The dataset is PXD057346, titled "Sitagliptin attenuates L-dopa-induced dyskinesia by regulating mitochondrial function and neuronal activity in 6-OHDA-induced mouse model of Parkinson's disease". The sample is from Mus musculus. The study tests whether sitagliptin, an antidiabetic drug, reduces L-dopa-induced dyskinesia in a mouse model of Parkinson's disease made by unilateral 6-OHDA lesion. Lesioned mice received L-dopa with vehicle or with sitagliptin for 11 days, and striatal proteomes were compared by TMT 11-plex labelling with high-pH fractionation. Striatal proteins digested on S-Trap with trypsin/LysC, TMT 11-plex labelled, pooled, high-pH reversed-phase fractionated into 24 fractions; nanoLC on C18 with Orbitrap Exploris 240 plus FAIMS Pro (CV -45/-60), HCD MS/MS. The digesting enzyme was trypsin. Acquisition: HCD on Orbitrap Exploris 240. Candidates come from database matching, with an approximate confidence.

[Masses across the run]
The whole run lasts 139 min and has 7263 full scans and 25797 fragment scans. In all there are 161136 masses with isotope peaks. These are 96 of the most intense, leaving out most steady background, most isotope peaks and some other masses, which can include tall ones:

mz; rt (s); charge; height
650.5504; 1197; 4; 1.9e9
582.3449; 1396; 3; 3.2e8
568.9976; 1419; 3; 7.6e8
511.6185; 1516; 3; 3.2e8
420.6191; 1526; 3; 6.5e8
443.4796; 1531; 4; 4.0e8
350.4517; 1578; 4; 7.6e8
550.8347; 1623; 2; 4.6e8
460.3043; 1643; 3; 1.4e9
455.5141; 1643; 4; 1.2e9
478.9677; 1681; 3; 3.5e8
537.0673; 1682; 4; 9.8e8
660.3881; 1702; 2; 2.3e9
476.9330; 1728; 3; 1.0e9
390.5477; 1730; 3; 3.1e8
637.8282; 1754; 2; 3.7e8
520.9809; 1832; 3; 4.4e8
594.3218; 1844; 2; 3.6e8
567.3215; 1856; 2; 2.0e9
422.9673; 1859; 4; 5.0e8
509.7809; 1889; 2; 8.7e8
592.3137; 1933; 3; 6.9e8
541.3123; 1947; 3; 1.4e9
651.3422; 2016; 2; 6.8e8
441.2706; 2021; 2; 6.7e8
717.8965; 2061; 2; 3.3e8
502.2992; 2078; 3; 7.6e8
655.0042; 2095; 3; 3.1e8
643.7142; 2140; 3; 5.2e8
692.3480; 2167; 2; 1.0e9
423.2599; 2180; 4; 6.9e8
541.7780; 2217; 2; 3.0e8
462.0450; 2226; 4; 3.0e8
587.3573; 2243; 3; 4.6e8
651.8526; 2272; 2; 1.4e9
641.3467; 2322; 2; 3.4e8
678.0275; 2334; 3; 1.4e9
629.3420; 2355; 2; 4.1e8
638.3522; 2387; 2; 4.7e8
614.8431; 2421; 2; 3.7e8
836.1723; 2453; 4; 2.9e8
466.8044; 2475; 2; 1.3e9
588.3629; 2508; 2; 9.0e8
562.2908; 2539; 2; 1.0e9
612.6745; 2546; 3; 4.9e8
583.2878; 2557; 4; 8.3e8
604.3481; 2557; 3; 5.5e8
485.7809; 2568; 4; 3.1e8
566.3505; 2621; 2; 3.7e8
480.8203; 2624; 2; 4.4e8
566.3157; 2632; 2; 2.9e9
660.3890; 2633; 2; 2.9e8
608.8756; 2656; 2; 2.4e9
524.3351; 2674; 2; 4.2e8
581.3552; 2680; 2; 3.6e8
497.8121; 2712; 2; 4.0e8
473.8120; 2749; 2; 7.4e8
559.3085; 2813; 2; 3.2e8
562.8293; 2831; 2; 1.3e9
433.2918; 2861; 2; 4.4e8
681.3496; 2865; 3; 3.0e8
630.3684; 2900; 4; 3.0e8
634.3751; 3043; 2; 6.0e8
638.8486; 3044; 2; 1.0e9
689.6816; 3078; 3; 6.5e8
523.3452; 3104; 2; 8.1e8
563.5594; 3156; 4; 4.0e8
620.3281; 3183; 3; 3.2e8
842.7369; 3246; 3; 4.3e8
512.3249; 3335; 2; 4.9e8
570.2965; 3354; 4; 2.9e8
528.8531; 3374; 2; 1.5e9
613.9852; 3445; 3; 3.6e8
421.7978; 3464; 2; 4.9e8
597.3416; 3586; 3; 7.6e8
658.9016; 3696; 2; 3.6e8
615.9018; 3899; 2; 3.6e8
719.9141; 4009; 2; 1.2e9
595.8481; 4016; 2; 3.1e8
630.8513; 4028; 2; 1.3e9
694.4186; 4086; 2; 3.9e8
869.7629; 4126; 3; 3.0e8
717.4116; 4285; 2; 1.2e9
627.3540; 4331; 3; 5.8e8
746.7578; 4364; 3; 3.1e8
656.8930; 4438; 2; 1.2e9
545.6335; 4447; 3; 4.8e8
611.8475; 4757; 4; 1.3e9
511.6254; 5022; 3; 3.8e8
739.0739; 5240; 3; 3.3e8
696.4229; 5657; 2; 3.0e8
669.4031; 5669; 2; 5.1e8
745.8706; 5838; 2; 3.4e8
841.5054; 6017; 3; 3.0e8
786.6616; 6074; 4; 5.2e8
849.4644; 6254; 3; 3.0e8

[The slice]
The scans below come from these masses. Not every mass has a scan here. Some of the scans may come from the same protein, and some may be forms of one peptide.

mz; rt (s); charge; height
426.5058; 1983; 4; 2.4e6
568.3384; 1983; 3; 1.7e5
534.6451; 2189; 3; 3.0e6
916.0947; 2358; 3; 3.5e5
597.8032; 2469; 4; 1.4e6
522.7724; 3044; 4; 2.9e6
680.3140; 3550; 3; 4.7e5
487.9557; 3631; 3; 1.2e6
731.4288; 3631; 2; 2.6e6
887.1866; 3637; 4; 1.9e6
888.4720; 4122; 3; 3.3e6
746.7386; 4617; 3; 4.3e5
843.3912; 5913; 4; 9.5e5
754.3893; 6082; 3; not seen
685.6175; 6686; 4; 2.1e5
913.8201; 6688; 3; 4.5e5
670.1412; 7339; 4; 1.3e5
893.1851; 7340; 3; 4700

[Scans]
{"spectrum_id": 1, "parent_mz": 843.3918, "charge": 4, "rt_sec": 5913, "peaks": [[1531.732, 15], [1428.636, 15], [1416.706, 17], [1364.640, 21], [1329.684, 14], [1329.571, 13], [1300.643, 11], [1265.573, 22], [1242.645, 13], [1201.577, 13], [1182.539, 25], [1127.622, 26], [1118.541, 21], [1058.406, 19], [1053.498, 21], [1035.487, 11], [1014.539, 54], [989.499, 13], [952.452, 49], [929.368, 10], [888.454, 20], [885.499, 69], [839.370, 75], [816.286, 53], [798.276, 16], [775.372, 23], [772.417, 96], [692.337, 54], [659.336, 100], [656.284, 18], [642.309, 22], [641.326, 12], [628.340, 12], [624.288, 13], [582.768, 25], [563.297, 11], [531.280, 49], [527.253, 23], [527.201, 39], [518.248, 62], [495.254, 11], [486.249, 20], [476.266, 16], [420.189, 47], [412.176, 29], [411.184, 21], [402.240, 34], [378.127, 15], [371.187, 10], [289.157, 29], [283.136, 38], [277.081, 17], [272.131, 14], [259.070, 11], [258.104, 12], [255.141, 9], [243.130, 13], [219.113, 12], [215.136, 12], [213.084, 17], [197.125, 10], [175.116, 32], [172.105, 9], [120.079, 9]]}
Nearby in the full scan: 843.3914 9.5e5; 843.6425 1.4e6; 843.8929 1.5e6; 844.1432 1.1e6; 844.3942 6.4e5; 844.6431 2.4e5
Best candidate: [+229.1629]-VM[+31.9898]SEMLTEM[+15.9949]VPGQEDSSDLELLQELNR (confidence 0.70) or [+229.1629]-VMSEM[+31.9898]LTEM[+15.9949]VPGQEDSSDLELLQELNR (confidence 0.15)
Protein: TOM1-like protein 2 (Tom1l2, Q5SRX1)
Matched peaks under the best match: y1 175.116 | VP internal 197.125 | LT internal 215.136 | LE internal 243.130 | QE internal 258.104 | EM[+15.9949]-H2O internal 259.070 | y2-NH3 272.131 | EM[+15.9949] internal 277.081 | PGQ internal 283.136 | y2 289.157 | LQE internal 371.187 | TEM[+15.9949] internal 378.127 | y3 402.240 | PGQE internal 412.176 | PGQED internal 527.201 | y4 531.280 | y5-H2O 641.326 | y5-NH3 642.309 | y5 659.336 | y6 772.417 | b5 839.370 | y7 885.499 | b6 952.452 | y8 1014.539 | b7-H2O 1035.487 | b7 1053.498 | y9 1127.622 | b8 1182.539 | y10 1242.645 | b9-CH4SO 1265.573 | b9 1329.571 | y11 1329.684 | b10-CH4SO 1364.640 | y12 1416.706 | b10 1428.636 | y13 1531.732

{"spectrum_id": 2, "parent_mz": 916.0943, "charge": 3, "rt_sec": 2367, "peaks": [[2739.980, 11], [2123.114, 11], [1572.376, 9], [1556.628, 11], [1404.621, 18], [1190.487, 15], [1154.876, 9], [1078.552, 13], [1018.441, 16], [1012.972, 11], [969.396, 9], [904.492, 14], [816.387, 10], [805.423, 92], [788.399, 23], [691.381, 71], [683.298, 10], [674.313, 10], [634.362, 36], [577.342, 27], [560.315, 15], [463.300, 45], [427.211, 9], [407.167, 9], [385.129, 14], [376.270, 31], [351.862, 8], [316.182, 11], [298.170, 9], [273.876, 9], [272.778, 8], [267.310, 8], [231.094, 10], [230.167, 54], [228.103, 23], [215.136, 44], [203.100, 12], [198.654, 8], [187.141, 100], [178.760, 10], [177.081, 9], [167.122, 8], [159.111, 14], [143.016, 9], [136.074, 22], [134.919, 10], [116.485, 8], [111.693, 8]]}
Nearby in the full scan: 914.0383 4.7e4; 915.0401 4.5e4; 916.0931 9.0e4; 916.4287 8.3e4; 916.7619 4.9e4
Best candidate: TLTENYAARPDGDYTSSVNGGNSK[+229.1629] (confidence 0.90)
Protein: Zinc finger C2HC domain-containing protein 1A (Zc2hc1a, Q8BJH1)
Matched peaks: Imm-Y 136.074 | a2 187.141 | TE-CO internal 203.100 | b2 215.136 | whole tag 230.167 | TE internal 231.094 | b3-H2O 298.170 | b3 316.182 | y1 376.270 | PDGD internal 385.129 | b4-H2O 427.211 | y2 463.300 | y3-NH3 560.315 | y3 577.342 | y4 634.362 | y5 691.381 | y6-NH3 788.399 | y6 805.423 | y7 904.492 | y18++ 1012.972 | y9 1078.552 | b13 1404.621

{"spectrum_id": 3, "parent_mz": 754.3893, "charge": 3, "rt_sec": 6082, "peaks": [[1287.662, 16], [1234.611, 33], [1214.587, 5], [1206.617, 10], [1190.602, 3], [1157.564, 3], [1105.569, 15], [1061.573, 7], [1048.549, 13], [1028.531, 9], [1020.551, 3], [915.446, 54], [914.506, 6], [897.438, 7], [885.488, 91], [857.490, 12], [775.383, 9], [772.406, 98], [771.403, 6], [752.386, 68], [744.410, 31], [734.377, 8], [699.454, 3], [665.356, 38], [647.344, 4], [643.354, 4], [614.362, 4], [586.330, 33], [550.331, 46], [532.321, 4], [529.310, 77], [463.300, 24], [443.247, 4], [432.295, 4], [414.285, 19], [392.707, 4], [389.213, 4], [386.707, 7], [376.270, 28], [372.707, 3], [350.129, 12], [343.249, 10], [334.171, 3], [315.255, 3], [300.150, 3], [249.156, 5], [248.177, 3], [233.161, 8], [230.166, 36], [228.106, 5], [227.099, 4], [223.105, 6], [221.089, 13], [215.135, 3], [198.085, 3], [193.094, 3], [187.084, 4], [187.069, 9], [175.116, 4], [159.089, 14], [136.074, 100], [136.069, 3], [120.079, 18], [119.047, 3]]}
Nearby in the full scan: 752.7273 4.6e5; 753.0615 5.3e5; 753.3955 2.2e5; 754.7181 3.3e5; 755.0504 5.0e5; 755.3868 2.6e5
Best candidate: [+229.1629]-LANGWIYGEIYSDSSK[+229.1629] (confidence 0.99)
Protein: Ryanodine receptor 2 (Ryr2, E9Q401)
Matched peaks: Imm-Y 136.074 | Imm-W 159.089 | GE internal 187.069 | YG-CO internal 193.094 | YG internal 221.089 | whole tag 230.166 | GEI internal 300.150 | a1 315.255 | IYG internal 334.171 | b1 343.249 | YGE internal 350.129 | y1 376.270 | b2 414.285 | y2 463.300 | y3-H2O 532.321 | y3 550.331 | y4-H2O 647.344 | y4 665.356 | y5-H2O 734.377 | y5 752.386 | y6-H2O 897.438 | y6 915.446 | y7 1028.531 | y8 1157.564 | y9 1214.587

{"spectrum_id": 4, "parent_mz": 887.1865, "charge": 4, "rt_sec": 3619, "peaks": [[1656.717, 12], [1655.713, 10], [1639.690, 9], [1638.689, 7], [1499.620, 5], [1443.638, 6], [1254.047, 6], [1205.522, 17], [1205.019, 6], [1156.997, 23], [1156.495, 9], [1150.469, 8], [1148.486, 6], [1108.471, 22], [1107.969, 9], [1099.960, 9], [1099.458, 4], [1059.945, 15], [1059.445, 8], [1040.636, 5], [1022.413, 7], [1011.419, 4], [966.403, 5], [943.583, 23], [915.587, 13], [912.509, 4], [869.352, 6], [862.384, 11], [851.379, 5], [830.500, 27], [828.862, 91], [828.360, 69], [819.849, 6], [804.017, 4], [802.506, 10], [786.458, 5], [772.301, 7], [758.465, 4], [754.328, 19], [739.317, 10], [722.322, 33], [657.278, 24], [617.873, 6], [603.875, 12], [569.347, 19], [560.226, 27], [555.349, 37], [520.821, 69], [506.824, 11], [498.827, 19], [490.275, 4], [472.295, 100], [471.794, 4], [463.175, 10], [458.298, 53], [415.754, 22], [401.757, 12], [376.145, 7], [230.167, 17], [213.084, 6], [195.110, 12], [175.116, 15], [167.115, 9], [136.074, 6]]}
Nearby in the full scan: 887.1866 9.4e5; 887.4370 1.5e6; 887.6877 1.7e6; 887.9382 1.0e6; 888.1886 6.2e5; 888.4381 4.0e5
Best candidate: [+229.1629]-EGGK[+229.1629]LPPPPPPSYDPDYIQC[+57.0215]PYC[+57.0215]QRR (confidence 0.90)
Protein: Zinc finger C2HC domain-containing protein 1A (Zc2hc1a, Q8BJH1)
Matched peaks: Imm-Y 136.074 | PP-CO internal 167.115 | y1 175.116 | PP internal 195.110 | DP internal 213.084 | whole tag 230.167 | YDP internal 376.145 | b4++ 415.754 | PSYD internal 463.175 | b5++ 472.295 | b6++ 520.821 | PPSYD internal 560.226 | b7++ 569.347 | b8++ 617.873 | PPPSYD internal 657.278 | y10++ 722.322 | a4 802.506 | y12-NH3++ 819.849 | y12++ 828.360 | y12++ iso1 828.862 | b4 830.500 | y6-NH3 862.384 | a5 915.587 | b5 943.583 | y7-NH3 1022.413 | b6 1040.636 | y16++ 1059.445 | y16++ iso1 1059.945 | y17-NH3++ 1099.458 | y17-NH3++ iso1 1099.960 | y17++ 1107.969 | y17++ iso1 1108.471 | y8-NH3 1150.469 | y18++ 1156.495 | y18++ iso1 1156.997 | y19++ 1205.019 | y19++ iso1 1205.522 | y10 1443.638 | y12-NH3 1638.689 | y12-NH3 iso1 1639.690 | y12 1655.713 | y12 iso1 1656.717

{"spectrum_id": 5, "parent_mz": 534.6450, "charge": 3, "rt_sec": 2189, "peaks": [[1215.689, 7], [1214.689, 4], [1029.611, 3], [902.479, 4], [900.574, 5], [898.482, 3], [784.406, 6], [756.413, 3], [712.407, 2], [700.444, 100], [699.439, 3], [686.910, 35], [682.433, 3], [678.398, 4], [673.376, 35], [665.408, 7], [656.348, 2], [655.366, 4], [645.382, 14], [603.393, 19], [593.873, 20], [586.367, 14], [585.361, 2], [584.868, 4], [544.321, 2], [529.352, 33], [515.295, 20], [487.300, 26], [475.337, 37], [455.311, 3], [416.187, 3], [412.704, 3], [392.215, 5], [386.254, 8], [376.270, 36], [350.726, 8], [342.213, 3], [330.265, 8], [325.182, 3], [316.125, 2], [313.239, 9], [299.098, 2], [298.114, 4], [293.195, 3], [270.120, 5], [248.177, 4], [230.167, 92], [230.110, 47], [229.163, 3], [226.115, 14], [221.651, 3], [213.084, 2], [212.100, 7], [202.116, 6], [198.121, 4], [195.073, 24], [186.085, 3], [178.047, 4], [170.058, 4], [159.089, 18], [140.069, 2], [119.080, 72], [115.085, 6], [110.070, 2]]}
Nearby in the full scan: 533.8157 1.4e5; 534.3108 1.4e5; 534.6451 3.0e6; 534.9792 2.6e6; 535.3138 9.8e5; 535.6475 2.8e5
Best candidate: TQWEK[+229.1629]PQVK[+229.1629] (confidence 0.99)
Protein: Ryanodine receptor 2 (Ryr2, E9Q401) (or a close relative)
Matched peaks: Imm-W 159.089 | PQ-CO internal 198.121 | a2 202.116 | b2-H2O 212.100 | b2-NH3 213.084 | PQ internal 226.115 | b2 230.110 | whole tag 230.167 | WE-H2O internal 298.114 | WE internal 316.125 | PQV internal 325.182 | y4-NH3++ 342.213 | y4++ 350.726 | y1 376.270 | b3 416.187 | K[+229.1629]P internal 455.311 | y2 475.337 | EK[+229.1629] internal 487.300 | y5++ 529.352 | y6-H2O++ 584.868 | y6-NH3++ 585.361 | y3-NH3 586.367 | y6++ 593.873 | y3 603.393 | WEK[+229.1629]-H2O internal 655.366 | WEK[+229.1629] internal 673.376 | y7-NH3++ 678.398 | y4-H2O 682.433 | y7++ 686.910 | y4 700.444 | EK[+229.1629]PQ internal 712.407 | b5 902.479

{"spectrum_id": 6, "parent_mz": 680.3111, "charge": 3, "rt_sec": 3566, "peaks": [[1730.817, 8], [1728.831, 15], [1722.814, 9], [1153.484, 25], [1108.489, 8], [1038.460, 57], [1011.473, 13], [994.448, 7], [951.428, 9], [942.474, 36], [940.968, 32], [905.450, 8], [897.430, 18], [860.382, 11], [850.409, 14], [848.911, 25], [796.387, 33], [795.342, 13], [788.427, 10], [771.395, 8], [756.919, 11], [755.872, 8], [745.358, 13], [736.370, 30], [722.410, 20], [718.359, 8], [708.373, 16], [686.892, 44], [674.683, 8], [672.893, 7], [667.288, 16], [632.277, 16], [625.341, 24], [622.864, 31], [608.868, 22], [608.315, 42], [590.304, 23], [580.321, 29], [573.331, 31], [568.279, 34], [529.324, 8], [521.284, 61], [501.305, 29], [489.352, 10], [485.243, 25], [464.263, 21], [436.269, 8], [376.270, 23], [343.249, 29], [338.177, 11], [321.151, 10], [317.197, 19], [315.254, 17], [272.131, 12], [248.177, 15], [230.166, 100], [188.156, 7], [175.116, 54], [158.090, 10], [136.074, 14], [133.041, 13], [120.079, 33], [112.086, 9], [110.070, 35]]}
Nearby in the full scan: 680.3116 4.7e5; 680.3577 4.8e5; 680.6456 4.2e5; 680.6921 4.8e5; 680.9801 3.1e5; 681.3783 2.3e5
Best candidate: [+229.1629]-SFGSQNNNTDIM[+15.9949]FYR (confidence 0.99)
Protein: Ryanodine receptor 2 (Ryr2, E9Q401)
Matched peaks: Imm-R-NH3 112.086 | Imm-F 120.079 | Imm-Y 136.074 | y1-NH3 158.090 | y1 175.116 | whole tag 230.166 | b1 317.197 | y2-NH3 321.151 | y2 338.177 | a2 436.269 | b2 464.263 | y3 485.243 | b3 521.284 | y4-CH4SO 568.279 | a4 580.321 | b4-H2O 590.304 | b4 608.315 | y4 632.277 | a5 708.373 | b5-H2O 718.359 | b5 736.370 | y5 745.358 | y6-CH4SO 796.387 | b6 850.409 | y6 860.382 | y7-CH4SO 897.430 | y8-CH4SO 1011.473

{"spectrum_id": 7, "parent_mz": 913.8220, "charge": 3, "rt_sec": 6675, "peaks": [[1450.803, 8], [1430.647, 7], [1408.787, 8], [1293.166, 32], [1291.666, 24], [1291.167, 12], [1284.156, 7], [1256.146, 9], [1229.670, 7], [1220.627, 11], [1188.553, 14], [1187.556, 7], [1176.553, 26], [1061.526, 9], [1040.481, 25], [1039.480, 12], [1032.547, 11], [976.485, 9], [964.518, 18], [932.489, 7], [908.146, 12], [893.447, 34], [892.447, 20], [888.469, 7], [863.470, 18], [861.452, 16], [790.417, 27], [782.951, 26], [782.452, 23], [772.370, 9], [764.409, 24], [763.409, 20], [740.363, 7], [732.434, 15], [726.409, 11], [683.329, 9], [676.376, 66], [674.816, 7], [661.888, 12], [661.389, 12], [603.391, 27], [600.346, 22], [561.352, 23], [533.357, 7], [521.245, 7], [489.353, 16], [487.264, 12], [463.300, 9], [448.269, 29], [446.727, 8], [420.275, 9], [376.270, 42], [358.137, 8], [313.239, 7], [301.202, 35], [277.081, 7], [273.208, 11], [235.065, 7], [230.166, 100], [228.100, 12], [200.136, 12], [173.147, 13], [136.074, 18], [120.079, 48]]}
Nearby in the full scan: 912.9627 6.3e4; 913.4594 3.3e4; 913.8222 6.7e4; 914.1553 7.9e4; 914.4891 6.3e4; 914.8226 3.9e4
Best candidate: [+229.1629]-AFLDNAAEDLEK[+229.1629]TMENLK[+229.1629] (confidence 0.99)
Protein: Ryanodine receptor 2 (Ryr2, E9Q401)
Matched peaks: Imm-F 120.079 | whole tag 230.166 | a1 273.208 | b1 301.202 | y1 376.270 | a2 420.275 | b2 448.269 | y2 489.353 | a3 533.357 | b3 561.352 | y3 603.391 | y7++ 661.389 | y7++ iso1 661.888 | b4 676.376 | y4 732.434 | y9++ 782.452 | y9++ iso1 782.951 | b5 790.417 | b6 861.452 | y5 863.470 | b12++ 888.469 | p-NH3+++ 908.146 | b7 932.489 | y6 964.518 | y14++ 1032.547 | b8 1061.526 | b9 1176.553 | y8 1450.803

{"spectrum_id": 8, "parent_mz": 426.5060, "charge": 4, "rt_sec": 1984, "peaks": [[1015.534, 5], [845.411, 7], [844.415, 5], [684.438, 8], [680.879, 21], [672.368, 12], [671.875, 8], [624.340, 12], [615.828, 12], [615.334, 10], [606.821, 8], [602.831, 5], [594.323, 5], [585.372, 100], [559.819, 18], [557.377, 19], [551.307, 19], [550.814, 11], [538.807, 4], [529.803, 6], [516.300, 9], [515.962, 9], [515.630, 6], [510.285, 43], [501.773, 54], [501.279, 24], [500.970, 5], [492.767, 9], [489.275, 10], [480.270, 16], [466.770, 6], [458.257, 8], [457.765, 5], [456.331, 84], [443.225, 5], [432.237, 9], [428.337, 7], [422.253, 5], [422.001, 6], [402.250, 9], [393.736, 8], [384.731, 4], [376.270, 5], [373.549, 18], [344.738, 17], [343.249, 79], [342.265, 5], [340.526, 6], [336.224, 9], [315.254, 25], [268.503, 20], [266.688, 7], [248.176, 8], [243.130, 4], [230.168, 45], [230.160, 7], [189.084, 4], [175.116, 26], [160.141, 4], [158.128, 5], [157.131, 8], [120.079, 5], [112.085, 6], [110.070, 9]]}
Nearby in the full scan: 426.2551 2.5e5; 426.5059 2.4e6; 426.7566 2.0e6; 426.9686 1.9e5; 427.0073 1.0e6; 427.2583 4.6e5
Best candidate: [+229.1629]-ILEVSEDRK[+229.1629]R (confidence 0.99)
Protein: Breast cancer anti-estrogen resistance protein 3 homolog (Bcar3, Q9QZK2)
Matched peaks: Imm-R-NH3 112.085 | y1 175.116 | y3+++ 230.160 | whole tag 230.168 | LE internal 243.130 | y2++ 266.688 | y4+++ 268.503 | a1 315.254 | y3-NH3++ 336.224 | y6+++ 340.526 | b1 343.249 | y3++ 344.738 | y7+++ 373.549 | y4-NH3++ 393.736 | y4++ 402.250 | p-H2O++++ 422.001 | p-H2O++++ iso1 422.253 | a2 428.337 | b2 456.331 | y5-H2O++ 457.765 | y5-NH3++ 458.257 | y5++ 466.770 | y6-H2O++ 501.279 | y6-NH3++ 501.773 | y6++ 510.285 | y7-H2O++ 550.814 | y7-NH3++ 551.307 | a3 557.377 | y7++ 559.819 | b3 585.372 | y8-H2O++ 615.334 | y8-NH3++ 615.828 | y8++ 624.340 | y9-H2O++ 671.875 | y9-NH3++ 672.368 | y9++ 680.879 | b4 684.438 | b7 1015.534

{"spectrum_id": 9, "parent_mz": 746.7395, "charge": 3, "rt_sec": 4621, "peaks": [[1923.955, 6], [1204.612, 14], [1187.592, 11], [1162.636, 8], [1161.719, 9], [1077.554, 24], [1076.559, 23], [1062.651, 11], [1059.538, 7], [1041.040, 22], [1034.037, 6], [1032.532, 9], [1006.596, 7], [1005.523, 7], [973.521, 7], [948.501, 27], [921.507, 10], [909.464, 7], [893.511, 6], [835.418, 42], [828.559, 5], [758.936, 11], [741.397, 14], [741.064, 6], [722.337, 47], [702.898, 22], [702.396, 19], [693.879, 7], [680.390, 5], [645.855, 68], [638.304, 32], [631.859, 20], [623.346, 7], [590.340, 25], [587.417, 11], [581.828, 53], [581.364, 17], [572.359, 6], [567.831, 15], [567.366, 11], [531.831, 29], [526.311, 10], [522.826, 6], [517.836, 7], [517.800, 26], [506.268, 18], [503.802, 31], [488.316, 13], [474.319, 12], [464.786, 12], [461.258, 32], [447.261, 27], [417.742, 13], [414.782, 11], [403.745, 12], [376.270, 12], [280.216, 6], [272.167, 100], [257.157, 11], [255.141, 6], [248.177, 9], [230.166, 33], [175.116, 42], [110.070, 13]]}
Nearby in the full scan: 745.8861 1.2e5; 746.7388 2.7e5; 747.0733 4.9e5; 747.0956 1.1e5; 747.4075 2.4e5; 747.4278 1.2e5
Best candidate: [+229.1629]-K[+229.1629]C[+57.0215]SSLQQLISETMVR (confidence 0.99)
Protein: Ryanodine receptor 2 (Ryr2, E9Q401)
Matched peaks: y1 175.116 | whole tag 230.166 | y2-NH3 257.157 | b3++ 417.742 | b4++ 461.258 | y4 506.268 | b5++ 517.800 | b6++ 581.828 | b1 587.417 | b7++ 645.855 | b8-NH3++ 693.879 | b8++ 702.396 | b8++ iso1 702.898 | y6 722.337 | p-NH3+++ 741.064 | p-NH3+++ iso1 741.397 | b9++ 758.936 | y7 835.418 | a4 893.511 | b4 921.507 | y8 948.501 | y9-NH3 1059.538 | y9 1076.559 | y9 iso1 1077.554 | b6 1162.636 | y10-NH3 1187.592 | y10 1204.612

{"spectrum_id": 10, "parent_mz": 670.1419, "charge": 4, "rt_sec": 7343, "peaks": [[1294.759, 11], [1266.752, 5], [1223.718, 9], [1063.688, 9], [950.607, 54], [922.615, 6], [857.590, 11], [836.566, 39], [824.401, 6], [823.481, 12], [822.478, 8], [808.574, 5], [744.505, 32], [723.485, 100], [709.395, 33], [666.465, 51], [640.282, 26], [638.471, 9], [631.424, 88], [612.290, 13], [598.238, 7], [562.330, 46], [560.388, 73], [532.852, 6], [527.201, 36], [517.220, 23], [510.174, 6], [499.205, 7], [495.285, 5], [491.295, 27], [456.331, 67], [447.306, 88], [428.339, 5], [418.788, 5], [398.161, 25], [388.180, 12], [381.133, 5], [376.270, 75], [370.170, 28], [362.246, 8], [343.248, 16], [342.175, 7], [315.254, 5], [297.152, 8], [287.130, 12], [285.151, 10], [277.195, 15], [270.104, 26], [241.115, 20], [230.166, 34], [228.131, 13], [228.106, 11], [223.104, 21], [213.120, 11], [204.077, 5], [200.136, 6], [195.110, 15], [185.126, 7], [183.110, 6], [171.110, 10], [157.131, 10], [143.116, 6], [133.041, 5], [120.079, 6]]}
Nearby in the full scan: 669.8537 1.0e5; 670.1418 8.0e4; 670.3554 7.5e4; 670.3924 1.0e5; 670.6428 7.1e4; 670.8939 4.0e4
Best candidate: [+229.1629]-LLPIGLNIC[+57.0215]APGDQELIALAK[+229.1629] (confidence 0.99)
Protein: Ryanodine receptor 2 (Ryr2, E9Q401)
Matched peaks: Imm-C(cam) 133.041 | IG-CO internal 143.116 | IA-CO internal 157.131 | IG internal 171.110 | IA internal 185.126 | LN-CO internal 200.136 | LN internal 228.131 | whole tag 230.166 | PGD internal 270.104 | GLN internal 285.151 | a1 315.254 | b1 343.248 | y1 376.270 | PGDQ internal 398.161 | a2 428.339 | y2 447.306 | b2 456.331 | PIGLN internal 495.285 | PGDQE internal 527.201 | y3 560.388 | y4 631.424 | a4 638.471 | PGDQEL internal 640.282 | b4 666.465 | b5 723.485 | y5 744.505 | a6 808.574 | b6 836.566 | y6 857.590 | a7 922.615 | b7 950.607 | b8 1063.688 | b9 1223.718 | a10 1266.752 | b10 1294.759

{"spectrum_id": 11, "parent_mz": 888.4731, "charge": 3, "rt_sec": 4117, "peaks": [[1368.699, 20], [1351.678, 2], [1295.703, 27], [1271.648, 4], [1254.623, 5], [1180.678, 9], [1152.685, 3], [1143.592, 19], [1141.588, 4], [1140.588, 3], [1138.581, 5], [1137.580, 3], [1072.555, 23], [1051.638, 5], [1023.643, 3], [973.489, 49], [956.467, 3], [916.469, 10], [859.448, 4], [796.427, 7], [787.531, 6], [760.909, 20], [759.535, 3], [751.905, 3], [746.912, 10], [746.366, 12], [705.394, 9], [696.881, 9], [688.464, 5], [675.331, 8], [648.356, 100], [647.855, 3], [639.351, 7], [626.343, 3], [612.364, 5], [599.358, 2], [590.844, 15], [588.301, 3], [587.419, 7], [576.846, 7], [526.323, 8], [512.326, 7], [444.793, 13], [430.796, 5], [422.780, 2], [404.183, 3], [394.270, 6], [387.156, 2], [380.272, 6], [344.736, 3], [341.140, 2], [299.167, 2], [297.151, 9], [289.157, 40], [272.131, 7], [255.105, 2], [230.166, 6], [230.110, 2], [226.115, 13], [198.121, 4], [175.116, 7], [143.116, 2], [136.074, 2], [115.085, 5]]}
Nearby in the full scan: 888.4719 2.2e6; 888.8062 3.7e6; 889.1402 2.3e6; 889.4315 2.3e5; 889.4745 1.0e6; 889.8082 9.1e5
Best candidate: [+229.1629]-K[+229.1629]TVTYEDPQAVGGLASALDNR (confidence 0.99)
Protein: TOM1-like protein 2 (Tom1l2, Q5SRX1)
Matched peaks: Imm-Y 136.074 | y1 175.116 | PQ-CO internal 198.121 | PQ internal 226.115 | ASA internal 230.110 | whole tag 230.166 | y2-NH3 272.131 | y2 289.157 | PQA internal 297.151 | QAV internal 299.167 | DPQ internal 341.140 | b2++ 344.736 | y3-NH3 387.156 | b3++ 394.270 | y3 404.183 | b4++ 444.793 | b5++ 526.323 | b1 587.419 | y5 588.301 | b6++ 590.844 | b7-H2O++ 639.351 | b7++ 648.356 | y6 675.331 | b2 688.464 | b8++ 696.881 | y7 746.366 | b9-H2O++ 751.905 | a3 759.535 | b9++ 760.909 | b3 787.531 | b10++ 796.427 | y8 859.448 | y9 916.469 | y10-NH3 956.467 | y10 973.489 | a5 1023.643 | b5 1051.638 | y11 1072.555 | y12 1143.592 | a6 1152.685 | b6 1180.678 | y13-NH3 1254.623 | y13 1271.648 | b7 1295.703 | y14-NH3 1351.678 | y14 1368.699

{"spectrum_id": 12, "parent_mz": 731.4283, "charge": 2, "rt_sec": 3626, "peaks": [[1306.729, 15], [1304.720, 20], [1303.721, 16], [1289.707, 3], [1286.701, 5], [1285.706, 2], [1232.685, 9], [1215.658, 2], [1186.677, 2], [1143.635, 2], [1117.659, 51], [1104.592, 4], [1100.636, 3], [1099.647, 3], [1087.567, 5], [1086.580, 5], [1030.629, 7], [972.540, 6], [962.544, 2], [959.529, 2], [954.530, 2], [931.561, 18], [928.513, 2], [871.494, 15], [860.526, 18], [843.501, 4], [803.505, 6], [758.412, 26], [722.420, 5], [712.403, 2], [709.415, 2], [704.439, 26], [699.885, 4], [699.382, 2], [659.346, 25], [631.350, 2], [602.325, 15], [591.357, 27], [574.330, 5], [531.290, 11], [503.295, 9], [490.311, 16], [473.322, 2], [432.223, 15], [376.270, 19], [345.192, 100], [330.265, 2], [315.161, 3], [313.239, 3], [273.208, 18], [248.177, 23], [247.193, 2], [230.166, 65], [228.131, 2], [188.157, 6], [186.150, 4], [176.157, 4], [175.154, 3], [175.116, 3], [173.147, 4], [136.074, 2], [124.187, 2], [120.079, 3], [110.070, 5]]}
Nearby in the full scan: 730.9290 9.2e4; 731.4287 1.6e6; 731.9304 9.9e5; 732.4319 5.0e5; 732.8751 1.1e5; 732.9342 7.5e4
Best candidate: [+229.1629]-N[+0.9840]SVAGVLTNK[+229.1629] (confidence 0.99)
Protein: Zinc finger C2HC domain-containing protein 1A (Zc2hc1a, Q8BJH1)
Matched peaks: VAG internal 228.131 | whole tag 230.166 | SVAG internal 315.161 | b1 345.192 | y1 376.270 | b2 432.223 | y2 490.311 | a3 503.295 | b3 531.290 | y3-NH3 574.330 | y3 591.357 | b4 602.325 | a5 631.350 | b5 659.346 | y4 704.439 | p-H2O++ 722.420 | b6 758.412 | y5 803.505 | y6-NH3 843.501 | y6 860.526 | b7 871.494 | y7 931.561 | b8-H2O 954.530 | b8 972.540 | y8 1030.629 | b9 1086.580 | y9-H2O 1099.647 | y9-NH3 1100.636 | y9 1117.659

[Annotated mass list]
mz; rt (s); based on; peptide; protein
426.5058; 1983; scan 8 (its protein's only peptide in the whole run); [+229.1629]-ILEVSEDRK[+229.1629]R; Bcar3 (rests on one peptide)
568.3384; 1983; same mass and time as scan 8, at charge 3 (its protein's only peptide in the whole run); [+229.1629]-ILEVSEDRK[+229.1629]R; Bcar3 (rests on one peptide)
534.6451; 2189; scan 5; TQWEK[+229.1629]PQVK[+229.1629]; Ryr2 (or a close relative)
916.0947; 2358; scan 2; TLTENYAARPDGDYTSSVNGGNSK[+229.1629]; Zc2hc1a
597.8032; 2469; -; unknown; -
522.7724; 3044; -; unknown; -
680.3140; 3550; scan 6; [+229.1629]-SFGSQNNNTDIM[+15.9949]FYR; Ryr2
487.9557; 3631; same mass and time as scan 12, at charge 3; [+229.1629]-N[+0.9840]SVAGVLTNK[+229.1629]; Zc2hc1a
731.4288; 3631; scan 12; [+229.1629]-N[+0.9840]SVAGVLTNK[+229.1629]; Zc2hc1a
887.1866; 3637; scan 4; [+229.1629]-EGGK[+229.1629]LPPPPPPSYDPDYIQC[+57.0215]PYC[+57.0215]QRR; Zc2hc1a
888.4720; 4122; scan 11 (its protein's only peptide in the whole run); [+229.1629]-K[+229.1629]TVTYEDPQAVGGLASALDNR; Tom1l2 (rests on one peptide)
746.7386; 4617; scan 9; [+229.1629]-K[+229.1629]C[+57.0215]SSLQQLISETMVR; Ryr2
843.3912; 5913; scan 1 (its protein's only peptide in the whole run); [+229.1629]-VM[+31.9898]SEMLTEM[+15.9949]VPGQEDSSDLELLQELNR (site uncertain); Tom1l2 (rests on one peptide)
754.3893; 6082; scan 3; [+229.1629]-LANGWIYGEIYSDSSK[+229.1629]; Ryr2
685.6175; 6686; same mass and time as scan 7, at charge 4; [+229.1629]-AFLDNAAEDLEK[+229.1629]TMENLK[+229.1629]; Ryr2
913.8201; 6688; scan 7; [+229.1629]-AFLDNAAEDLEK[+229.1629]TMENLK[+229.1629]; Ryr2
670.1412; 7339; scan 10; [+229.1629]-LLPIGLNIC[+57.0215]APGDQELIALAK[+229.1629]; Ryr2
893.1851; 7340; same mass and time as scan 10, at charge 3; [+229.1629]-LLPIGLNIC[+57.0215]APGDQELIALAK[+229.1629]; Ryr2

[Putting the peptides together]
- Scans 1 and 11: 2 peptides of TOM1-like protein 2 (Tom1l2, Q5SRX1). These scans cover residues 237-263 and 400-420 of its 507 residues.
- Scans 2, 4 and 12: 3 peptides of Zinc finger C2HC domain-containing protein 1A (Zc2hc1a, Q8BJH1). These scans cover residues 103-128, 250-259 and 262-285 of its 324 residues.
- Scans 3, 5, 6, 7, 9 and 10: 6 peptides of Ryanodine receptor 2 (Ryr2, E9Q401). These scans cover residues 1289-1303, 2053-2067, 2736-2751, 3058-3075, 3472-3492 and 4157-4165 of its 4966 residues. 1 of the peptides could also come from a close relative.